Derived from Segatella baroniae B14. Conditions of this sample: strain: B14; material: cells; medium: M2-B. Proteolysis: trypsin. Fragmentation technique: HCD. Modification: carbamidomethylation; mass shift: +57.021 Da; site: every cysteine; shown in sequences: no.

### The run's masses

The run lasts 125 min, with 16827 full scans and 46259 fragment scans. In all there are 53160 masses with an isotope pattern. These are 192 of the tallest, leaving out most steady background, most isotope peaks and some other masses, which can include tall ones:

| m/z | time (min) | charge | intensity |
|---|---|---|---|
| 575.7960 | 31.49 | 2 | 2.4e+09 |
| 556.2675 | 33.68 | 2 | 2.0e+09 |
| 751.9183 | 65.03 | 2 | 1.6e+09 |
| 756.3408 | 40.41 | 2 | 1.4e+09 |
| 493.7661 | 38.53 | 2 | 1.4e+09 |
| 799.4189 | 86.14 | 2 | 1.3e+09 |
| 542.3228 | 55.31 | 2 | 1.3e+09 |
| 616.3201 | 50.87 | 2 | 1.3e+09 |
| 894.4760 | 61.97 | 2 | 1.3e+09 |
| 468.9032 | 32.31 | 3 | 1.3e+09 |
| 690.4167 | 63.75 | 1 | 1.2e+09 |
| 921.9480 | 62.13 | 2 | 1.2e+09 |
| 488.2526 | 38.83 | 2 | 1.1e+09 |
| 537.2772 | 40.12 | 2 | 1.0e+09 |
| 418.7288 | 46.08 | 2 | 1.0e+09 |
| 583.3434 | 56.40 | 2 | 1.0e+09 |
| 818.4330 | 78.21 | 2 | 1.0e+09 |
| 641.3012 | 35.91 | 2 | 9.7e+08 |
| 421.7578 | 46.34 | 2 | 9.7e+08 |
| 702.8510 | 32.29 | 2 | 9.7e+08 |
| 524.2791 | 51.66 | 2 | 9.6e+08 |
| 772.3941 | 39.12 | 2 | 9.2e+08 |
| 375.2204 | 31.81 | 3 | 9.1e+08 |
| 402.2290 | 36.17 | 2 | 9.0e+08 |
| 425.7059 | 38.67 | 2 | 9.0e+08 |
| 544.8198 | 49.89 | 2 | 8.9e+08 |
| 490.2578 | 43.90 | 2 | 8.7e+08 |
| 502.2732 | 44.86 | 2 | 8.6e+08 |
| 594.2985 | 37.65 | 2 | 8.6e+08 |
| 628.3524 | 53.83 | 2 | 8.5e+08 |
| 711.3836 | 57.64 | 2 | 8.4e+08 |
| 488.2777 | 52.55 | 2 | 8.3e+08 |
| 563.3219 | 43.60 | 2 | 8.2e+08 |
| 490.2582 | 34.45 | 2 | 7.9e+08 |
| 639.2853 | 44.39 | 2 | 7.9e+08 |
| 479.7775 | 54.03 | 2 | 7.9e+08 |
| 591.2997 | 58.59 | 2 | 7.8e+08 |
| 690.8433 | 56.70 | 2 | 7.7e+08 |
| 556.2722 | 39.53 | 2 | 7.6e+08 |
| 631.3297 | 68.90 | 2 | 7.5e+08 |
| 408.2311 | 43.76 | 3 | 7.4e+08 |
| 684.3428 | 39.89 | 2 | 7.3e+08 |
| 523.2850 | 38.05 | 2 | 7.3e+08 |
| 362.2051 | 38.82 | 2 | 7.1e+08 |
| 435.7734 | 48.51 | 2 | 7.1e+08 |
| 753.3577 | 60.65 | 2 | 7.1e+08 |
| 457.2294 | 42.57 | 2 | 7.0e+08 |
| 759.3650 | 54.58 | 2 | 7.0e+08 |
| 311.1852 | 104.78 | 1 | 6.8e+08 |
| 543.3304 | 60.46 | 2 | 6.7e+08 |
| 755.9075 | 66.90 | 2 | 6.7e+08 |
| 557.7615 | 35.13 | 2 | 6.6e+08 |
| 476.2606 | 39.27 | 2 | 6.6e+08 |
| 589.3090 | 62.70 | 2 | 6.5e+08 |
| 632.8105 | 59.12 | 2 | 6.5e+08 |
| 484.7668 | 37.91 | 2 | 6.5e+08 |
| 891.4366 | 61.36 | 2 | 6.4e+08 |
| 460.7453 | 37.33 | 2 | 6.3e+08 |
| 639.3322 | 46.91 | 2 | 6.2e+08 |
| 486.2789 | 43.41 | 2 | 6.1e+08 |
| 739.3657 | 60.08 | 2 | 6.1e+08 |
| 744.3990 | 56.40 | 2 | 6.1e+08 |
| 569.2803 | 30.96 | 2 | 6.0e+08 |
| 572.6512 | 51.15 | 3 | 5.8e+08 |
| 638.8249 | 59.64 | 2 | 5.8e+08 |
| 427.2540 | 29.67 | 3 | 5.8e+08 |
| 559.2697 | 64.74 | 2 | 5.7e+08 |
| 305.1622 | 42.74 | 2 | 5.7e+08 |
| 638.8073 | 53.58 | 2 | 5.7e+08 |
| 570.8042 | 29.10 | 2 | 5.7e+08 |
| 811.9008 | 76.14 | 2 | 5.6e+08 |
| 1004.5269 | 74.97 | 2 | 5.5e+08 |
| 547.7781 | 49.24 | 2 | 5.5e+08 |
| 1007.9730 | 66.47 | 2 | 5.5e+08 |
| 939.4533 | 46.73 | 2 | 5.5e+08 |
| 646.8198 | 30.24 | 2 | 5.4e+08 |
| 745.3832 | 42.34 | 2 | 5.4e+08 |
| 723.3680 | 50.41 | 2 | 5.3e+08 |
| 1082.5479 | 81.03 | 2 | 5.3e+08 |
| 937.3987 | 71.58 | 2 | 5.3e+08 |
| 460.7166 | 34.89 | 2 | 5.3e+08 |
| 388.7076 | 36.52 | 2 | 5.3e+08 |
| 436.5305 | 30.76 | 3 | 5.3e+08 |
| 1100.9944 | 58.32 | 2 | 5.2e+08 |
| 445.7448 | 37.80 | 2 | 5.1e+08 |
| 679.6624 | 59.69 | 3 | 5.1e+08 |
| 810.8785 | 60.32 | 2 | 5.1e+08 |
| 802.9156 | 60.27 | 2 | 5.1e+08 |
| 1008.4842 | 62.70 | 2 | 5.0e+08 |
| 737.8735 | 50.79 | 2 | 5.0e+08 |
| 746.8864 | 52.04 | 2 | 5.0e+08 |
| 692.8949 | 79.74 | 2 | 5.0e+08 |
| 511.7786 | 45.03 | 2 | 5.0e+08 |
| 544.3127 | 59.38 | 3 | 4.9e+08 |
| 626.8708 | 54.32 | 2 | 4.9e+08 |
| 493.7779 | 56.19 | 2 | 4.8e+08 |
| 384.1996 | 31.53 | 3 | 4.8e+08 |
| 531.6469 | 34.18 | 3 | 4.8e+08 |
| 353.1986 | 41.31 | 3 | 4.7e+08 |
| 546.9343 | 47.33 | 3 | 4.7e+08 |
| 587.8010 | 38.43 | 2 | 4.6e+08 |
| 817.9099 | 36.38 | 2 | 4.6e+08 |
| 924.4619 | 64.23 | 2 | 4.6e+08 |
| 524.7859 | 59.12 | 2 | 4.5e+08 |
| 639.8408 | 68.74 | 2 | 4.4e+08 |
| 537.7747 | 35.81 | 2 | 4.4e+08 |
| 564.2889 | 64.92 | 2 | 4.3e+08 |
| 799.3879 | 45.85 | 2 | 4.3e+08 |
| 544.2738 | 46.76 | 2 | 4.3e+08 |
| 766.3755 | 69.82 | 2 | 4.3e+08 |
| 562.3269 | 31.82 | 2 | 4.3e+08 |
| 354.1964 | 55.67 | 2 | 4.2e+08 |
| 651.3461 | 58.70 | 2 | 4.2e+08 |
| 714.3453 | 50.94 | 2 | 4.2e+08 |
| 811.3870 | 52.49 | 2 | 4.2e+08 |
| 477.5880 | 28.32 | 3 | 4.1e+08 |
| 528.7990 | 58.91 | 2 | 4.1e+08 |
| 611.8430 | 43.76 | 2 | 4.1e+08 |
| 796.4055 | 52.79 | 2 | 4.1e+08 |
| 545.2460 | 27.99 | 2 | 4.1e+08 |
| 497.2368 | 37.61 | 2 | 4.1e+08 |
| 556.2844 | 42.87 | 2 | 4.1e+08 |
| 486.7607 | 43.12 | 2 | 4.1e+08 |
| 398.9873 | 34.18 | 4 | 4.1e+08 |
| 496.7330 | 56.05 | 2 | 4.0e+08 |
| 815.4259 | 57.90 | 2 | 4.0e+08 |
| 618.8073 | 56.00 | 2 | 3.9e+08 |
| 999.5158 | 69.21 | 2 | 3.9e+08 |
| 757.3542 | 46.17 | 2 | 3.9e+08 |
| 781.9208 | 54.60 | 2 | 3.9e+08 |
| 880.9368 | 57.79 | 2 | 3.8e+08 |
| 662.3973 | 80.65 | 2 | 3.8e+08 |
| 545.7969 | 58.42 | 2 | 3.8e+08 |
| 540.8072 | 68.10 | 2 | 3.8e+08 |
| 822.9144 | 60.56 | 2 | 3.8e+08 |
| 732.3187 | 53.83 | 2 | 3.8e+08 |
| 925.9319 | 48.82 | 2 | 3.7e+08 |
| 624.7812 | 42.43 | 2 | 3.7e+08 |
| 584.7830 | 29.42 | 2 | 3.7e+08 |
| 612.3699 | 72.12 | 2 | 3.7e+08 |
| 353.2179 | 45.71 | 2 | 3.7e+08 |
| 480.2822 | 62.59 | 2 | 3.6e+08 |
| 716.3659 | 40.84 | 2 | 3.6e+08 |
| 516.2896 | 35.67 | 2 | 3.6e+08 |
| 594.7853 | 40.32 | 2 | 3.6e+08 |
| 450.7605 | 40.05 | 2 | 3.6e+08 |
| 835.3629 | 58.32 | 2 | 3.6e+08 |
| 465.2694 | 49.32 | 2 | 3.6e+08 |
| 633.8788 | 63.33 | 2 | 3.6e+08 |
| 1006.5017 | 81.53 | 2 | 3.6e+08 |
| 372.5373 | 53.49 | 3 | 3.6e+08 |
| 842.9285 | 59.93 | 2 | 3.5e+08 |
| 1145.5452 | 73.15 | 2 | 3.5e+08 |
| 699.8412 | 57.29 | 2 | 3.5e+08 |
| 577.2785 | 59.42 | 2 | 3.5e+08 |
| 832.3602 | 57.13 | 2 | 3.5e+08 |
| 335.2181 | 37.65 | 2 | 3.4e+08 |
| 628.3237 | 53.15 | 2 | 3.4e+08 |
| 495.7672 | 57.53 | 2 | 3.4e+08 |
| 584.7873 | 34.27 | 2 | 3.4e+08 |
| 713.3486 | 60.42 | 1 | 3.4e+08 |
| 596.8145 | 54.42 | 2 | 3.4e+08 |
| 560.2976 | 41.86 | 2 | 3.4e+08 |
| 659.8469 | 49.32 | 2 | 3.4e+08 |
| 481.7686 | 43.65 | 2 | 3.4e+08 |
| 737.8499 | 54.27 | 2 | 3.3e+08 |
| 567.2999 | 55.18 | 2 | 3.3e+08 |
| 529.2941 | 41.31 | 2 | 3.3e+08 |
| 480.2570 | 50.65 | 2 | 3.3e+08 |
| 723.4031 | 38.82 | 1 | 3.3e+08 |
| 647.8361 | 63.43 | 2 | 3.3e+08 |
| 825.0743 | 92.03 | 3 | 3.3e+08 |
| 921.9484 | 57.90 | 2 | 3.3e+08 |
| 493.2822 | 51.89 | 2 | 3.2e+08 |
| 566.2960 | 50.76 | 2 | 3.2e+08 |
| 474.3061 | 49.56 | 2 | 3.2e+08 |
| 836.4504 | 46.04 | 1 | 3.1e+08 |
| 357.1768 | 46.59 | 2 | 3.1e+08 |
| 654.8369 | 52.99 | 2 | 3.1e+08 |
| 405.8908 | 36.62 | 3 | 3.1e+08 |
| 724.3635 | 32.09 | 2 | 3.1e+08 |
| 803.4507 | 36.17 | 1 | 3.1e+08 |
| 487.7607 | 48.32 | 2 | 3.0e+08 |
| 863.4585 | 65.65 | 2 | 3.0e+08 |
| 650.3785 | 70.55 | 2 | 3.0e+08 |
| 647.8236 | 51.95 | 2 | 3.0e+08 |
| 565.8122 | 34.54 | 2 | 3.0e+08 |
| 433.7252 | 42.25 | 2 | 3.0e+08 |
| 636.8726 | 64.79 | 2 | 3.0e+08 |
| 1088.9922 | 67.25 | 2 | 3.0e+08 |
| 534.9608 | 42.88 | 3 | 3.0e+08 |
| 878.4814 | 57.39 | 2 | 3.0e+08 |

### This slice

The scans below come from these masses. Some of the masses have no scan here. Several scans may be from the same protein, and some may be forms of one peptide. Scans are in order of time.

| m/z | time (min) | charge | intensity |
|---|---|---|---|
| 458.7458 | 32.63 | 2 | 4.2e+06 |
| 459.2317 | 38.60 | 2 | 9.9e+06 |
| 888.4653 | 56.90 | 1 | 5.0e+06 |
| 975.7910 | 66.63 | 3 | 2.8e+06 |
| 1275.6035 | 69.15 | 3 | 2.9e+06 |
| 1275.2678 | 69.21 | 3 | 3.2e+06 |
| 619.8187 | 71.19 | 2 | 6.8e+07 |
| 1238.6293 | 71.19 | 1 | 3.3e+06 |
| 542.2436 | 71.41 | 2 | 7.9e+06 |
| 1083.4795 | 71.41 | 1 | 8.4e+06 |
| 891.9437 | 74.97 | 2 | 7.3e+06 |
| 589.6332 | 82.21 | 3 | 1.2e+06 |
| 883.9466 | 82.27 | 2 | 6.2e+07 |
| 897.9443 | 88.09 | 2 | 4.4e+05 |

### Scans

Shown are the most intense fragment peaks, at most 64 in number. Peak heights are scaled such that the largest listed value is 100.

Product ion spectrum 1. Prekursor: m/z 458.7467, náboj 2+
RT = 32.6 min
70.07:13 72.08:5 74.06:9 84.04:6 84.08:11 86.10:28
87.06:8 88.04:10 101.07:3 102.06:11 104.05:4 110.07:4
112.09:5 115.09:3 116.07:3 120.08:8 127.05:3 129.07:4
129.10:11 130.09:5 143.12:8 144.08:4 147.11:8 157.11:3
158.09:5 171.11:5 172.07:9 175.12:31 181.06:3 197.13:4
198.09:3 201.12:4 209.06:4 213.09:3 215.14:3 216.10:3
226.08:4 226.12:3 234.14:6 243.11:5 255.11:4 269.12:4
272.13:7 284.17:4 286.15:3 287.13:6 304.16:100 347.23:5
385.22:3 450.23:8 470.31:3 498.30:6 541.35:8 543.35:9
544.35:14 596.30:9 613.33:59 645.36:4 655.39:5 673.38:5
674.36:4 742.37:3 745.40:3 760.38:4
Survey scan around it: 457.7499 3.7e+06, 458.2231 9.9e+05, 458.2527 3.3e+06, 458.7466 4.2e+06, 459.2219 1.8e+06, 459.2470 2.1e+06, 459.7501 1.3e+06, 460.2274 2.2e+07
Fragment assignments:
y1 +R: 175.12
y2 +E: 304.16
y5 +IID: 645.36
y6 +D: 760.38
b2 +RD: 272.13
b3 +I: 385.22
b4 +I: 498.30
b5 +D: 613.33
b6 +E: 742.37
y1-H2O: 157.11
y1-NH3: 158.09
y2-H2O: 286.15
y2-NH3: 287.13
b2-NH3: 255.11
b5-NH3: 596.30
a4: 470.31
parent-NH3^2: 450.23
imm(E-H2O): 84.04
imm(L/I): 86.10
imm(D): 88.04
imm(E): 102.06
imm(R-NH3): 112.09
Call: RDIIDER - almost certain, 99%

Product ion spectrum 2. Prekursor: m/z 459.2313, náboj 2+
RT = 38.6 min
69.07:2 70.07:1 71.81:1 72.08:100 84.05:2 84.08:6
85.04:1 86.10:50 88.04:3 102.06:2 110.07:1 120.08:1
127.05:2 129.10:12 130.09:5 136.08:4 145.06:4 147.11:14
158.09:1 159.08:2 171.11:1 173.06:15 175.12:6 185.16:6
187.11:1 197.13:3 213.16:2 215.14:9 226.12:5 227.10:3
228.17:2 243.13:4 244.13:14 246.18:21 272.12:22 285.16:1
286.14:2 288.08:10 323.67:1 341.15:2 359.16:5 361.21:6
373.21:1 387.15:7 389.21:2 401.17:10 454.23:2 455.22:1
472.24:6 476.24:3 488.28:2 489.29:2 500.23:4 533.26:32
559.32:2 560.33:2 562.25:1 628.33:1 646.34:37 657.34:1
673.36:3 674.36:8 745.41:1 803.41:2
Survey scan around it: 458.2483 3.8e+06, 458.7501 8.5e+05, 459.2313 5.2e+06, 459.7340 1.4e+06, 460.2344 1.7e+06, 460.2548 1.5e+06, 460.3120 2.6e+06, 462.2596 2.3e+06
Fragment assignments:
y1 +K: 147.11
y2 +V: 246.18
y3 +D: 361.21
y4 +D: 476.24
y5 +G: 533.26
y6 +I: 646.34
y6^2: 323.67
y7 +V: 745.41
y7^2: 373.21
b2 +DG: 173.06
b3 +V: 272.12
y1-H2O: 129.10
y1-NH3: 130.09
y2-H2O: 228.17
y6-H2O: 628.33
a1: 88.04
a2: 145.06
a3: 244.13
internal-IG: 171.11
internal-VI-CO: 185.16
internal-VI: 213.16
internal-GDD: 288.08
internal-GDDV: 387.15
internal-IGDD: 401.17
imm(V): 72.08
imm(K-NH3): 84.08
imm(L/I): 86.10
Call: DGVIGDDVK - almost certain, 99%

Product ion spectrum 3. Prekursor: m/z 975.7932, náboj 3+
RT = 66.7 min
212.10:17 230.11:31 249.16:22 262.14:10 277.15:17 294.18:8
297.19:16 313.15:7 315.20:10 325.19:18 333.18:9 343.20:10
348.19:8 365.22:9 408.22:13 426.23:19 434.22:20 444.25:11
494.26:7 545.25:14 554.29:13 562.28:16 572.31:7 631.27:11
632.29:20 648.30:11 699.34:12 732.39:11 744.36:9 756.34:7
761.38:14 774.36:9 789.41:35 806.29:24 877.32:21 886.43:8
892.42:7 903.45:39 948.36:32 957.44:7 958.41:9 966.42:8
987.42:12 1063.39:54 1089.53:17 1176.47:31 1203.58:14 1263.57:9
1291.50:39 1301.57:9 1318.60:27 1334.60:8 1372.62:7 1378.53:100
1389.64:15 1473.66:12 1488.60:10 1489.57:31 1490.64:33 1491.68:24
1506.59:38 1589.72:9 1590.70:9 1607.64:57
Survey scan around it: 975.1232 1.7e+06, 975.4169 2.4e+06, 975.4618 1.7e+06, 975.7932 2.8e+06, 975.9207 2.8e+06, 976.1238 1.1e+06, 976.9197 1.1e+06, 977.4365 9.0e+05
Fragment assignments:
y2 +DK: 262.14
y3 +A: 333.18
y4 +T: 434.22
y5 +Q: 562.28
y7 +GI: 732.39
y8 +G: 789.41
y9 +N: 903.45
y10 +W: 1089.53
y11 +N: 1203.58
y12 +D: 1318.60
y13 +A: 1389.64
b2 +IY: 277.15
b3 +A: 348.19
b6 +EGN: 648.30
b7 +I: 761.38
b8 +M: 892.42
b12: 1263.57
b13 +A: 1334.60
y5-NH3: 545.25
y9-NH3: 886.43
y12-NH3: 1301.57
y13-NH3: 1372.62
y14-NH3: 1473.66
b6-NH3: 631.27
b7-NH3: 744.36
a2: 249.16
internal-IQT-H2O: 325.19
internal-IQT: 343.20
Call: IYAEGNIMEGNAAVTADNWNGGIQTADK via the M+2 peak - almost certain, 99%

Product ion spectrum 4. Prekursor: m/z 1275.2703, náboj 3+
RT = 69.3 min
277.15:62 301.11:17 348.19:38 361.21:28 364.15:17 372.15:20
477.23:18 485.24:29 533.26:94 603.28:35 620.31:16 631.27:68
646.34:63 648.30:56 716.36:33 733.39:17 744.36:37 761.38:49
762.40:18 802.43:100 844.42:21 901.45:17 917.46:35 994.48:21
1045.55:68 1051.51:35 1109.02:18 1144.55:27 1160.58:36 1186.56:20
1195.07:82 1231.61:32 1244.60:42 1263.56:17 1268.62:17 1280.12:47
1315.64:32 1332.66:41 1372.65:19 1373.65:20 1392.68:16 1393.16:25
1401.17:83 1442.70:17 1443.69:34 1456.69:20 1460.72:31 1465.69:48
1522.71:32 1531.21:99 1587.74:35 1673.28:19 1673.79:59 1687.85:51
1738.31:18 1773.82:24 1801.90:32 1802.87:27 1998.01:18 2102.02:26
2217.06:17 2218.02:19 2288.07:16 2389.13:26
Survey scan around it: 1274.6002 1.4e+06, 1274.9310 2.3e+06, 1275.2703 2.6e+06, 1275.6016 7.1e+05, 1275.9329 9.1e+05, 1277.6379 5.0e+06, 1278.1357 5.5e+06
Fragment assignments:
y3 +DVK: 361.21
y5 +GD: 533.26
y6 +I: 646.34
y8 +GV: 802.43
y9 +D: 917.46
y10 +K: 1045.55
y11 +D: 1160.58
y12 +A: 1231.61
y13 +T: 1332.66
y14 +Q: 1460.72
y17 +GGI: 1687.85
y17^2: 844.42
y18 +N: 1801.90
y18^2: 901.45
y19^2 +W: 994.48
y20 +N: 2102.02
y20^2: 1051.51
y21 +D: 2217.06
y21^2: 1109.02
y22 +A: 2288.07
y22^2: 1144.55
y23 +T: 2389.13
y23^2: 1195.07
y24^2 +V: 1244.60
y25^2 +A: 1280.12
y26^2 +A: 1315.64
y27^2 +N: 1372.65
y28^2 +G: 1401.17
y29^2 +E: 1465.69
y30^2 +M: 1531.21
y31^2 +I: 1587.74
y33^2 +GN: 1673.28
b2 +IY: 277.15
b3 +A: 348.19
b4 +E: 477.23
b6 +GN: 648.30
b7 +I: 761.38
b12: 1263.56
b33^2: 1673.79
y14-H2O: 1442.70
y14-NH3: 1443.69
y23-NH3^2: 1186.56
y29-H2O^2: 1456.69
y30-NH3^2: 1522.71
b6-NH3: 631.27
b7-NH3: 744.36
a6: 620.31
a7: 733.39
internal-EGN: 301.11
internal-YAE: 364.15
internal-AEGN: 372.15
Call: IYAEGNIMEGNAAVTADNWNGGIQTADKDGVIGDDVK via the M+2 peak - almost certain, 99%

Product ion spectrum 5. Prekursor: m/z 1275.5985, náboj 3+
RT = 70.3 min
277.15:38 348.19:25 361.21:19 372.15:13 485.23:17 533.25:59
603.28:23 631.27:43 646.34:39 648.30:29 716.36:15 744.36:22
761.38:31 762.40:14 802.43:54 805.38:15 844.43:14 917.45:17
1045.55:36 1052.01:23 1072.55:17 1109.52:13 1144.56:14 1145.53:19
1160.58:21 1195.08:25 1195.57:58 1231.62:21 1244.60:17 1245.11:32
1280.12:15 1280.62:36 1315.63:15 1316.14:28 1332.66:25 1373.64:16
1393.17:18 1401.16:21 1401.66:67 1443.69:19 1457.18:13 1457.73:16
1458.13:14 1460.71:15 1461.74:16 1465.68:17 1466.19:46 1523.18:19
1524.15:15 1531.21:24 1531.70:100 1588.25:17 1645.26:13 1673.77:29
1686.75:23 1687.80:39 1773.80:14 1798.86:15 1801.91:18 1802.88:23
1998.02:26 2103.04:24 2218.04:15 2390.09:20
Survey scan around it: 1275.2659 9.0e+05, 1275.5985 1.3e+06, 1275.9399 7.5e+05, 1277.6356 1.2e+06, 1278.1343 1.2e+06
Fragment assignments:
y3 +DVK: 361.21
y5 +GD: 533.25
y6 +I: 646.34
y8 +GV: 802.43
y9 +D: 917.45
y10 +K: 1045.55
y11 +D: 1160.58
y12 +A: 1231.62
y13 +T: 1332.66
y14 +Q: 1460.71
y17^2 +GGI: 844.43
y18 +N(+0.98): 1802.88
y20^2 +NW: 1052.01
y21 +D: 2218.04
y21^2: 1109.52
y23 +TA: 2390.09
y23^2: 1195.57
y24^2 +V: 1245.11
y25^2 +A: 1280.62
y26^2 +A: 1316.14
y28^2 +GN: 1401.66
y29^2 +E: 1466.19
y30^2 +M: 1531.70
y31^2 +I: 1588.25
y32^2 +N: 1645.26
y33^2 +G: 1673.77
y35^2 +AE: 1773.80
b2 +IY: 277.15
b3 +A: 348.19
b6 +EGN: 648.30
b7 +I: 761.38
y13-NH3: 1315.63
y14-NH3: 1443.69
y28-NH3^2: 1393.17
y29-H2O^2: 1457.18
y30-NH3^2: 1523.18
b6-NH3: 631.27
b7-NH3: 744.36
internal-AEGN: 372.15
Call: IYAEGNIMEGNAAVTADNWN(+0.98)GGIQTADKDGVIGDDVK via the M+2 peak - highly likely, 85%

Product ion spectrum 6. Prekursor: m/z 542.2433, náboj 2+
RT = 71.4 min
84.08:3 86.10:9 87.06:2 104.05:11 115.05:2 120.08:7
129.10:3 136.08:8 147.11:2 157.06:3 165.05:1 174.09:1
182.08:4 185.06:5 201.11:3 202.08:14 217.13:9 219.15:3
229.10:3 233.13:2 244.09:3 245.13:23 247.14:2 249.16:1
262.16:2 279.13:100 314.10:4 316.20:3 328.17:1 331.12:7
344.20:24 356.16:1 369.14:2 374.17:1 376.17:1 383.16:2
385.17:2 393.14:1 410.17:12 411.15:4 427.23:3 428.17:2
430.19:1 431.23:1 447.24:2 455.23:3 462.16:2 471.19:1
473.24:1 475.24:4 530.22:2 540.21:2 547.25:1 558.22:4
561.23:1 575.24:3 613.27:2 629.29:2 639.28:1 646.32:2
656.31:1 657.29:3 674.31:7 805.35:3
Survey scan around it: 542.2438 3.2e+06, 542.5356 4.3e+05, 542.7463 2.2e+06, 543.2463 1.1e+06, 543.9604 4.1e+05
Fragment assignments:
y1 +Y: 182.08
y2 +P: 279.13
y3 +M: 410.17
y5 +FV: 656.31
b2 +SN: 202.08
b3 +E: 331.12
b4 +P: 428.17
b5 +F: 575.24
b6 +V: 674.31
b7 +M: 805.35
b2-NH3: 185.06
b3-NH3: 314.10
b4-NH3: 411.15
b5-NH3: 558.22
b6-NH3: 657.29
a2: 174.09
a5: 547.25
a6: 646.32
internal-MP-CO: 201.11
internal-PF-CO: 217.13
internal-FV-CO: 219.15
internal-MP: 229.10
internal-NE: 244.09
internal-PF: 245.13
internal-FV: 247.14
internal-PFV: 344.20
internal-EPF-H2O: 356.16
internal-EPF: 374.17
internal-EPFV: 473.24
internal-PFVM: 475.24
imm(N): 87.06
imm(M): 104.05
imm(F): 120.08
imm(Y): 136.08
Call: SNEPFVMPY - almost certain, 99%

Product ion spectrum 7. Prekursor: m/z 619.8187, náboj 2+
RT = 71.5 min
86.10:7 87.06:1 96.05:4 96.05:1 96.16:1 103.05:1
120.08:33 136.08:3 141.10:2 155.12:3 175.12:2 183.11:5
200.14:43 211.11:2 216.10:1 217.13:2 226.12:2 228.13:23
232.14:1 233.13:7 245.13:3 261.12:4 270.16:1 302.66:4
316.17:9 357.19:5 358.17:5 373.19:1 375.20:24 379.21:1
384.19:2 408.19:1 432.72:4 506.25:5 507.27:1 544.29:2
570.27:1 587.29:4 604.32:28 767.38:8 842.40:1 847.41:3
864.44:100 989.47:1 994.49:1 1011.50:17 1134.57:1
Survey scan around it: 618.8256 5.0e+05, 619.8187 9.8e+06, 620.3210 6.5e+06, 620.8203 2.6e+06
Fragment assignments:
y1 +R: 175.12
y2 +G: 232.14
y3 +F: 379.21
y4 +Q: 507.27
y5 +P: 604.32
y5^2: 302.66
y6 +Y: 767.38
y6^2: 384.19
y7 +P: 864.44
y7^2: 432.72
y8 +F: 1011.50
y8^2: 506.25
b2 +NL: 228.13
b3 +F: 375.20
y5-NH3: 587.29
y7-NH3: 847.41
b2-NH3: 211.11
b3-H2O: 357.19
b3-NH3: 358.17
a1: 87.06
a2: 200.14
internal-FP-CO: 217.13
internal-PQ: 226.12
internal-PY-CO: 233.13
internal-FP: 245.13
internal-PY: 261.12
internal-PQF: 373.19
internal-FPY: 408.19
imm(L/I): 86.10
imm(F): 120.08
imm(Y): 136.08
Call: NLFPYPQFGR - almost certain, 99%

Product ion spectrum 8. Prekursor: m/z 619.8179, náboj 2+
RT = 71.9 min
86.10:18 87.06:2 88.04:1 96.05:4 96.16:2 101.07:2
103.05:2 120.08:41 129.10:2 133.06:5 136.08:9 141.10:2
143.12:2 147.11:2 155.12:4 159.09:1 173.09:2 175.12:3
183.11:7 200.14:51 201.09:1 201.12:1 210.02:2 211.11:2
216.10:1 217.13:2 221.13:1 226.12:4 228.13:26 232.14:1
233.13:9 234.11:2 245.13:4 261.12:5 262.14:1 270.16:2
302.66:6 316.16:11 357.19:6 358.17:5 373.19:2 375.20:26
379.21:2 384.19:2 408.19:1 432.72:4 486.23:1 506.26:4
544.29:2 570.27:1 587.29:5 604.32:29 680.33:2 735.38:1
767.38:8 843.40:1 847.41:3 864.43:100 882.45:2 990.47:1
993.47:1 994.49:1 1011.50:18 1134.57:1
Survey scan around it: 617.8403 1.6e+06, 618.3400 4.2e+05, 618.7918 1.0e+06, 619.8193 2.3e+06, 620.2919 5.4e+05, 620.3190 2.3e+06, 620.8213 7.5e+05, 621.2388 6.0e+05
The same precursor as scan 7 and at about the same time. Recurring here: that scan's y5, y5^2, y6, y6^2, y7, y7^2, y8 and y8^2.
Fragment assignments:
y1 +R: 175.12
y2 +G: 232.14
y3 +F: 379.21
y5 +PQ: 604.32
y5^2: 302.66
y6 +Y: 767.38
y6^2: 384.19
y7 +P: 864.43
y7^2: 432.72
y8 +F: 1011.50
y8^2: 506.26
b2 +NL: 228.13
b3 +F: 375.20
y5-NH3: 587.29
y7-NH3: 847.41
b2-NH3: 211.11
b3-H2O: 357.19
b3-NH3: 358.17
b7-NH3: 843.40
b8-NH3: 990.47
a1: 87.06
a2: 200.14
internal-FP-CO: 217.13
internal-PQ: 226.12
internal-PY-CO: 233.13
internal-FP: 245.13
internal-PY: 261.12
internal-PQF: 373.19
internal-FPY: 408.19
internal-PYPQ: 486.23
imm(L/I): 86.10
imm(Q): 101.07
imm(F): 120.08
imm(Y): 136.08
Call: NLFPYPQFGR - almost certain, 99%

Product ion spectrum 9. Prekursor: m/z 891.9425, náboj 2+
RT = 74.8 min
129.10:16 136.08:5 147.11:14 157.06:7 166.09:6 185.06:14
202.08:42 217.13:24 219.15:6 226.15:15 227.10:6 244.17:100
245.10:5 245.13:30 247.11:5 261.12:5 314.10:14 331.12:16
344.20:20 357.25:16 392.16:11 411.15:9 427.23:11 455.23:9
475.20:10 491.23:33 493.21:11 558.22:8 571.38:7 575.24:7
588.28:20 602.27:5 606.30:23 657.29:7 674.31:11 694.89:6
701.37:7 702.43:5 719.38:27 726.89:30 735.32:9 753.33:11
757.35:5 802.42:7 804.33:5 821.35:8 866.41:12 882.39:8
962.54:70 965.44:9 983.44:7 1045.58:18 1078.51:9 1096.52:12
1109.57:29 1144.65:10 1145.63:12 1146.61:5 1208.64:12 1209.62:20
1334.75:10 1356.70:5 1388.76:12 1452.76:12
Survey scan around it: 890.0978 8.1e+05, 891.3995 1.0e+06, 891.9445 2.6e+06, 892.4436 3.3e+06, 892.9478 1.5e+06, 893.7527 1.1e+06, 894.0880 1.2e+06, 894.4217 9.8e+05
Compared with scan 6, the neutral mass is about 699.40 Da heavier. The peaks in common include that scan's b2, b3, b5 and b6. Shifted by that mass: scan 6's y3 to 1109.57 (y9 here).
Fragment assignments:
y1 +K: 147.11
y2 +P: 244.17
y3 +I: 357.25
y5 +TI: 571.38
y6 +M: 702.43
y8 +PY: 962.54
y9 +M(+15.99): 1109.57
y10 +V: 1208.64
y12 +PF: 1452.76
y12^2: 726.89
b2 +SN: 202.08
b3 +E: 331.12
b5 +PF: 575.24
b6 +V: 674.31
b7 +M(+15.99): 821.35
y1-H2O: 129.10
y2-H2O: 226.15
y9-CH4SO: 1045.58
y10-CH4SO: 1144.65
y12-CH4SO: 1388.76
y12-CH4SO^2: 694.89
b2-NH3: 185.06
b3-NH3: 314.10
b4-NH3: 411.15
b5-NH3: 558.22
b6-NH3: 657.29
b7-CH4SO: 757.35
b7-NH3: 804.33
internal-PF-CO: 217.13
internal-EP: 227.10
internal-M(+15.99)P: 245.10
internal-PF: 245.13
internal-VM(+15.99): 247.11
internal-PY: 261.12
internal-PFV: 344.20
internal-PYM: 392.16
internal-PFVM(+15.99): 491.23
internal-PYMT: 493.21
internal-PFVM(+15.99)P: 588.28
internal-PYMTI: 606.30
internal-PYMTII: 719.38
imm(Y): 136.08
Call: SNEPFVM(+15.99)PYMTIIPK - almost certain, 99%

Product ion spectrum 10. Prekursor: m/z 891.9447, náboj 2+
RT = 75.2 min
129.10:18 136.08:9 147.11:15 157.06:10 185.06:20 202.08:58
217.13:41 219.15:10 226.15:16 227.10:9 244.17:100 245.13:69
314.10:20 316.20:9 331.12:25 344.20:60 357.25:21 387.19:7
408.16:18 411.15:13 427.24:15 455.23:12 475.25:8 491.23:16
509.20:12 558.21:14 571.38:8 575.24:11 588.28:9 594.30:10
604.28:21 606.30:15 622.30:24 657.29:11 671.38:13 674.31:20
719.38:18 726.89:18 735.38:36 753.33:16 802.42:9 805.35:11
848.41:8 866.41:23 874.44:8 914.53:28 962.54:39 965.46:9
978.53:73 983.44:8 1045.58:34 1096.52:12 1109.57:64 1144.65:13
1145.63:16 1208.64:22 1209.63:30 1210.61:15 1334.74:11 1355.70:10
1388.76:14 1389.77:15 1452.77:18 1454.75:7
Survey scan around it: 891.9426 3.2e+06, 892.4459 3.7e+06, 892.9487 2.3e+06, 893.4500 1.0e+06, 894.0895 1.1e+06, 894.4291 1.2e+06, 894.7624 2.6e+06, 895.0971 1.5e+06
The same precursor as scan 9 and at about the same time. A modification may sit on another residue here, which would move the fragments between the two sites. Shared peaks include that scan's y1, y2, y3, y5, y9, y10, y12 and y12^2.
Fragment assignments:
y1 +K: 147.11
y2 +P: 244.17
y3 +I: 357.25
y5 +TI: 571.38
y8 +PYM(+15.99): 978.53
y9 +M: 1109.57
y10 +V: 1208.64
y11 +F: 1355.70
y12 +P: 1452.77
y12^2: 726.89
b2 +SN: 202.08
b3 +E: 331.12
b5 +PF: 575.24
b6 +V: 674.31
b7 +M: 805.35
y1-H2O: 129.10
y2-H2O: 226.15
y8-CH4SO: 914.53
y9-CH4SO: 1045.58
y10-CH4SO: 1144.65
y12-CH4SO: 1388.76
b2-NH3: 185.06
b3-NH3: 314.10
b4-NH3: 411.15
b6-NH3: 657.29
internal-PF-CO: 217.13
internal-EP: 227.10
internal-PF: 245.13
internal-PFV: 344.20
internal-PYM(+15.99): 408.16
internal-VMPY: 491.23
internal-PYM(+15.99)T: 509.20
internal-PYM(+15.99)TII: 735.38
imm(Y): 136.08
y12-CH4SO M+1: 1389.77
Call: SNEPFVMPYM(+15.99)TIIPK - highly likely, 95%

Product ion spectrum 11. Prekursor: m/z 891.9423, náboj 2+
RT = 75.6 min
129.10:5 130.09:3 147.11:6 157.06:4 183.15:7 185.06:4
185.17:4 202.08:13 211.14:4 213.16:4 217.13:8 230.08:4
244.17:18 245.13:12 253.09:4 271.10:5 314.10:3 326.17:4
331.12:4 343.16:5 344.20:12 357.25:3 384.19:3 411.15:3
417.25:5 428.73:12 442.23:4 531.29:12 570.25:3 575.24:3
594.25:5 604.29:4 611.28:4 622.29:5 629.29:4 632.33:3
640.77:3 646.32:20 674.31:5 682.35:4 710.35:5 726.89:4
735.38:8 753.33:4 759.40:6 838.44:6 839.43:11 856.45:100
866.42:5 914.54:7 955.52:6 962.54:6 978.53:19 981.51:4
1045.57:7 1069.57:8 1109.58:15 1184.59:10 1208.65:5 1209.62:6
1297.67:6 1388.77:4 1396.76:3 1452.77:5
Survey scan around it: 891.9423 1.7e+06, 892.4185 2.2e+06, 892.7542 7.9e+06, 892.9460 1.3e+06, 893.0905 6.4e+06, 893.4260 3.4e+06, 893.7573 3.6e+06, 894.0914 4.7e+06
Same precursor as scan 9. A modification may sit on another residue here, which would move the fragments between the two sites. The peaks in common include scan 9's b6, y1, y2, y3, y9, y10, y12 and y12^2.
Fragment assignments:
y1 +K: 147.11
y2 +P: 244.17
y3 +I: 357.25
y8: 978.53
y9 +M: 1109.58
y10 +V: 1208.65
y12 +PF: 1452.77
y12^2: 726.89
b2 +SN: 202.08
b3 +E: 331.12
b5 +PF: 575.24
b6 +V: 674.31
y1-H2O: 129.10
y1-NH3: 130.09
y9-CH4SO: 1045.57
y12-CH4SO: 1388.77
y14-H2O^2: 839.43
b2-NH3: 185.06
b3-NH3: 314.10
a6: 646.32
internal-PFV: 344.20
internal-PYM(+15.99)TI: 622.29
internal-PYM(+15.99)TII: 735.38
Call: SNEPFVMPYM(+15.99)TIIPK - highly likely, 90%; or SNEPFVM(+15.99)PYMTIIPK - less likely, 5%
Localization is not certain.

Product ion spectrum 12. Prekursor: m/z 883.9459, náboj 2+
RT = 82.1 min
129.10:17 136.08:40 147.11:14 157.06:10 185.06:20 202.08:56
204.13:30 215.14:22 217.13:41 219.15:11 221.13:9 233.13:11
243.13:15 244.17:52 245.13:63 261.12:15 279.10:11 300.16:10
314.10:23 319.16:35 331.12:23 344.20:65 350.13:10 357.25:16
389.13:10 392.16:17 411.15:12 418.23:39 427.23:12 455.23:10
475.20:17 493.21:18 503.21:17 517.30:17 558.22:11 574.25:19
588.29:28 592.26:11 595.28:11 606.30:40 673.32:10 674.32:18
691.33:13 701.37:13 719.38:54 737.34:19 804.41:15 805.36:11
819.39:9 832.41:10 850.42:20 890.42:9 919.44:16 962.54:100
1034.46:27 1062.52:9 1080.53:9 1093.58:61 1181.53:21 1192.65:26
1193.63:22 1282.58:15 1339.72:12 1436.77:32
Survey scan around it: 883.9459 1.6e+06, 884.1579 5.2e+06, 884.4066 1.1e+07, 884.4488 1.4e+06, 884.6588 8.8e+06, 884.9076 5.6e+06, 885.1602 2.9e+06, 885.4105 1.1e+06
Compared with scan 11, the neutral mass is about 15.99 Da lighter. Recurring here: that scan's b2, b3, b6, y1, y2 and y3. Moved by the same mass: scan 11's y8 to 962.54, y9 to 1093.58, y10 to 1192.65, y12 to 1436.77.
Fragment assignments:
y1 +K: 147.11
y2 +P: 244.17
y3 +I: 357.25
y8: 962.54
y9 +M: 1093.58
y10 +V: 1192.65
y11 +F: 1339.72
y12 +P: 1436.77
b2 +SN: 202.08
b3 +E: 331.12
b6 +PFV: 674.32
b7 +M: 805.36
y1-H2O: 129.10
b2-NH3: 185.06
b3-NH3: 314.10
b4-NH3: 411.15
b5-NH3: 558.22
internal-PFV: 344.20
internal-MPY: 392.16
internal-PYMT: 493.21
internal-PYMTII: 719.38
imm(Y): 136.08
Call: SNEPFVMPYMTIIPK - almost certain, 99%
Likely also present: ELYDAVQAAGANVLEGVSADDYTFDDSEAVVDGK (4+, m/z 884.16): y2 204.13, b2 243.13, y3 319.16, y4 418.23, y5 517.30, b5 592.26, b6 691.33, y8 804.41, b7 819.39, b8 890.42, y9 919.44, y10 1034.46, y11 1181.53, y12 1282.58

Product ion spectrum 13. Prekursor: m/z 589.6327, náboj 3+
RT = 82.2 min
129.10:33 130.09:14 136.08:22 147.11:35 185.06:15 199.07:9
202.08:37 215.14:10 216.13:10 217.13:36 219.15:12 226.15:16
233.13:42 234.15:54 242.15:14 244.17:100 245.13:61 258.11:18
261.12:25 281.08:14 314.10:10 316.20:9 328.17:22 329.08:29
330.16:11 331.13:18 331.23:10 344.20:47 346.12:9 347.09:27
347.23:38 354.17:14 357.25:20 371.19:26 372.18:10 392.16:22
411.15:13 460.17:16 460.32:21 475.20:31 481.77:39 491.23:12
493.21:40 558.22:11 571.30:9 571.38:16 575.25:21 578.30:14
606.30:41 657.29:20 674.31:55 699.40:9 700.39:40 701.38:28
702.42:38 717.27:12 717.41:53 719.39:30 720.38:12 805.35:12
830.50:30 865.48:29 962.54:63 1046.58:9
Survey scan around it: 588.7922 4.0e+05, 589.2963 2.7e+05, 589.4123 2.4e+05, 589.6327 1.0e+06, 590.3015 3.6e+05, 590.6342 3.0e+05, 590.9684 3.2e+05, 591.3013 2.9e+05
Same neutral mass as scan 12, at another charge and at about the same time. Shared peaks include that scan's b2, b3, b6, b7, y1, y2, y3 and y8.
Fragment assignments:
y1 +K: 147.11
y2 +P: 244.17
y3 +I: 357.25
y5 +TI: 571.38
y6 +M: 702.42
y7 +Y: 865.48
y8 +P: 962.54
y8^2: 481.77
b2 +SN: 202.08
b3 +E: 331.13
b5 +PF: 575.25
b6 +V: 674.31
b7 +M: 805.35
y1-H2O: 129.10
y1-NH3: 130.09
y2-H2O: 226.15
b2-NH3: 185.06
b3-NH3: 314.10
b4-NH3: 411.15
b5-NH3: 558.22
b6-NH3: 657.29
internal-VMP: 328.17
internal-PFV: 344.20
internal-MPY: 392.16
internal-VMPY: 491.23
internal-PYMT: 493.21
internal-PYMTI: 606.30
imm(Y): 136.08
Call: SNEPFVMPYMTIIPK - almost certain, 99%

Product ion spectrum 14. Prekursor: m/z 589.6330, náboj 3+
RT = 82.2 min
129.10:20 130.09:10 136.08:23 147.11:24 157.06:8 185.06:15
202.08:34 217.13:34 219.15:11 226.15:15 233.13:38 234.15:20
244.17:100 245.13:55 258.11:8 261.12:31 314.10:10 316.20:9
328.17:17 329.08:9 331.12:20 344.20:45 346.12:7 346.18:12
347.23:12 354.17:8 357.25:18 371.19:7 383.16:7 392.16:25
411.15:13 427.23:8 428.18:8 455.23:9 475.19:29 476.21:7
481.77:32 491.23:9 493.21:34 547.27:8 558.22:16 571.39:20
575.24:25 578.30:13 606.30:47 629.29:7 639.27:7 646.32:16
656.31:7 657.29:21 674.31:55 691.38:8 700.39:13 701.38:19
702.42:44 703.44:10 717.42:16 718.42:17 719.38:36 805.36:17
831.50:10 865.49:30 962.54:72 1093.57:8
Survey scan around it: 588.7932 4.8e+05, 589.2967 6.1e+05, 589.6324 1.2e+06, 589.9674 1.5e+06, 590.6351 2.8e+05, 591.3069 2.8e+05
Same neutral mass as scan 12, at another charge and at about the same time. Shared peaks include scan 12's b3, b6, b7, y1, y2, y3, y8 and y9.
Fragment assignments:
y1 +K: 147.11
y2 +P: 244.17
y3 +I: 357.25
y6 +MTI: 702.42
y7 +Y: 865.49
y8 +P: 962.54
y8^2: 481.77
y9 +M: 1093.57
b2 +SN: 202.08
b3 +E: 331.12
b4 +P: 428.18
b5 +F: 575.24
b6 +V: 674.31
b7 +M: 805.36
y1-H2O: 129.10
y1-NH3: 130.09
y2-H2O: 226.15
b2-NH3: 185.06
b3-NH3: 314.10
b4-NH3: 411.15
b5-NH3: 558.22
b6-H2O: 656.31
b6-NH3: 657.29
a6: 646.32
internal-PF-CO: 217.13
internal-PY-CO: 233.13
internal-PF: 245.13
internal-PY: 261.12
internal-VMP: 328.17
internal-PFV: 344.20
internal-MTI: 346.18
internal-MPY: 392.16
internal-VMPY: 491.23
internal-PYMT: 493.21
internal-PYMTI: 606.30
internal-PYMTII: 719.38
imm(Y): 136.08
Call: SNEPFVMPYMTIIPK - almost certain, 99%

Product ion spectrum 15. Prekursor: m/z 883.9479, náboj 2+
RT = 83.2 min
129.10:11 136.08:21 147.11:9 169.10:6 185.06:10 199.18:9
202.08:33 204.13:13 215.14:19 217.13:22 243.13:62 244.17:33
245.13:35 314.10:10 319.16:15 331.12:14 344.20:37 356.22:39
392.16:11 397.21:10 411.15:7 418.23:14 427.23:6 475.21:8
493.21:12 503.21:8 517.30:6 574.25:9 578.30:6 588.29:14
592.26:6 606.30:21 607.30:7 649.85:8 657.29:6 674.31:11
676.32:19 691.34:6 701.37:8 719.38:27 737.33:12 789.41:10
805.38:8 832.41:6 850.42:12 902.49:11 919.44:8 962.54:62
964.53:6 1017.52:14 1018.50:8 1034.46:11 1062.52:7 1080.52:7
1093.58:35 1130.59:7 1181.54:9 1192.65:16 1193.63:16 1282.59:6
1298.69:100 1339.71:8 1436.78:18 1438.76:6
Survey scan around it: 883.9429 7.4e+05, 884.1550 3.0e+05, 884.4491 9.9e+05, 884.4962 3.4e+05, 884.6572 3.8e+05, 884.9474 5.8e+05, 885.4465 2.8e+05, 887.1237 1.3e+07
Same precursor as scan 12. Shared peaks include that scan's b6, y1, y2, y8, y9, y10, y11 and y12.
Fragment assignments:
y1 +K: 147.11
y2 +P: 244.17
y8: 962.54
y9 +M: 1093.58
y10 +V: 1192.65
y11 +F: 1339.71
y12 +P: 1436.78
b2 +SN: 202.08
b3 +E: 331.12
b6 +PFV: 674.31
y1-H2O: 129.10
b2-NH3: 185.06
b3-NH3: 314.10
b4-NH3: 411.15
b6-NH3: 657.29
internal-PFV: 344.20
internal-MPY: 392.16
internal-PYMT: 493.21
internal-PYMTII: 719.38
imm(Y): 136.08
Call: SNEPFVMPYMTIIPK - almost certain, 99%

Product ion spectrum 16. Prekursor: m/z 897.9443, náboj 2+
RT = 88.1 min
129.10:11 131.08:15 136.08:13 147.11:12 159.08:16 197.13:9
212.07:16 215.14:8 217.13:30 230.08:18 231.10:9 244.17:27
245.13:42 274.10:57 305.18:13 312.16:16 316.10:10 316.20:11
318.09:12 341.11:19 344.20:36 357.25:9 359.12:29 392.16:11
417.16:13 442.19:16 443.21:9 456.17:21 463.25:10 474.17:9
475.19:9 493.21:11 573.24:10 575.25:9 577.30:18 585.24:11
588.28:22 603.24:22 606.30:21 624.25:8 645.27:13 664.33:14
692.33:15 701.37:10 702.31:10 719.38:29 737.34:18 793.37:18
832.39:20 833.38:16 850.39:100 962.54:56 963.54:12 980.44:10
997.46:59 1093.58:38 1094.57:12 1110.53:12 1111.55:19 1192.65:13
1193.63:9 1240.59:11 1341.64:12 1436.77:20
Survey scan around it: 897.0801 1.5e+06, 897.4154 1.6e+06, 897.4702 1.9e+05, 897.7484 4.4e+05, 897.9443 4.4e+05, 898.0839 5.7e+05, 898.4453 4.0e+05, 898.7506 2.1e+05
Relative to scan 15, this peptide measures about 27.99 Da heavier. Shared peaks include that scan's y1, y2, y8, y9, y10 and y12. Moved by the same mass: scan 15's b2 to 230.08, b3 to 359.12, b6 to 702.31.
Fragment assignments:
y1 +K: 147.11
y2 +P: 244.17
y3 +I: 357.25
y8: 962.54
y9 +M: 1093.58
y10 +V: 1192.65
y12 +PF: 1436.77
b2 +(+27.99)-SN: 230.08
b3 +E: 359.12
b4 +P: 456.17
b5 +F: 603.24
b6 +V: 702.31
y1-H2O: 129.10
b2-H2O: 212.07
b3-H2O: 341.11
a5: 575.25
internal-PFV: 344.20
internal-MPY: 392.16
internal-PYMT: 493.21
internal-PYMTII: 719.38
imm(Y): 136.08
Call: (+27.99)-SNEPFVMPYMTIIPK - more likely than not, 65%; or S(+27.99)NEPFVMPYMTIIPK - less likely, 25%
Localization is not certain.

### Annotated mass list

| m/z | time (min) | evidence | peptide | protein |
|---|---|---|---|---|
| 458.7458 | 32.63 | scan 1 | RDIIDER | Uncharacterized protein (D8DW09) |
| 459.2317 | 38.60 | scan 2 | DGVIGDDVK | Uncharacterized protein (D8DW09) |
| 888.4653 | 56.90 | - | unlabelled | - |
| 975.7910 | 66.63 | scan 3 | IYAEGNIMEGNAAVTADNWNGGIQTADK via the M+2 peak | Uncharacterized protein (D8DW09) |
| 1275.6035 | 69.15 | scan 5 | IYAEGNIMEGNAAVTADNWN(+0.98)GGIQTADKDGVIGDDVK via the M+2 peak | Uncharacterized protein (D8DW09) |
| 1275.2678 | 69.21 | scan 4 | IYAEGNIMEGNAAVTADNWNGGIQTADKDGVIGDDVK via the M+2 peak | Uncharacterized protein (D8DW09) |
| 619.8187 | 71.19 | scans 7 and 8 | NLFPYPQFGR | Uncharacterized protein (D8DW09) |
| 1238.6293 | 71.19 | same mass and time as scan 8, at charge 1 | NLFPYPQFGR | Uncharacterized protein (D8DW09) |
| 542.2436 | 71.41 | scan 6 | SNEPFVMPY | Uncharacterized protein (D8DW09) |
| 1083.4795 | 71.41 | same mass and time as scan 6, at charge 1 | SNEPFVMPY | Uncharacterized protein (D8DW09) |
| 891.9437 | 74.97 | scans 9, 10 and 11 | SNEPFVM(+15.99)PYMTIIPK | Uncharacterized protein (D8DW09) |
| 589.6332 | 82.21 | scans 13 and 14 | SNEPFVMPYMTIIPK | Uncharacterized protein (D8DW09) |
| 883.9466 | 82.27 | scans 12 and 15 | SNEPFVMPYMTIIPK | Uncharacterized protein (D8DW09) |
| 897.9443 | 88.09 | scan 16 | (+27.99)-SNEPFVMPYMTIIPK (site uncertain) | Uncharacterized protein (D8DW09) |

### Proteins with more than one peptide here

- Scans 1, 2, 3, 4, 5, 6, 7, 8, 9, 10, 11, 12, 13, 14, 15 and 16: 7 peptides of Uncharacterized protein (PBR_1730, D8DW09, Segatella baroniae). These scans cover residues 348-394, 399-413 and 431-437 of its 579 residues.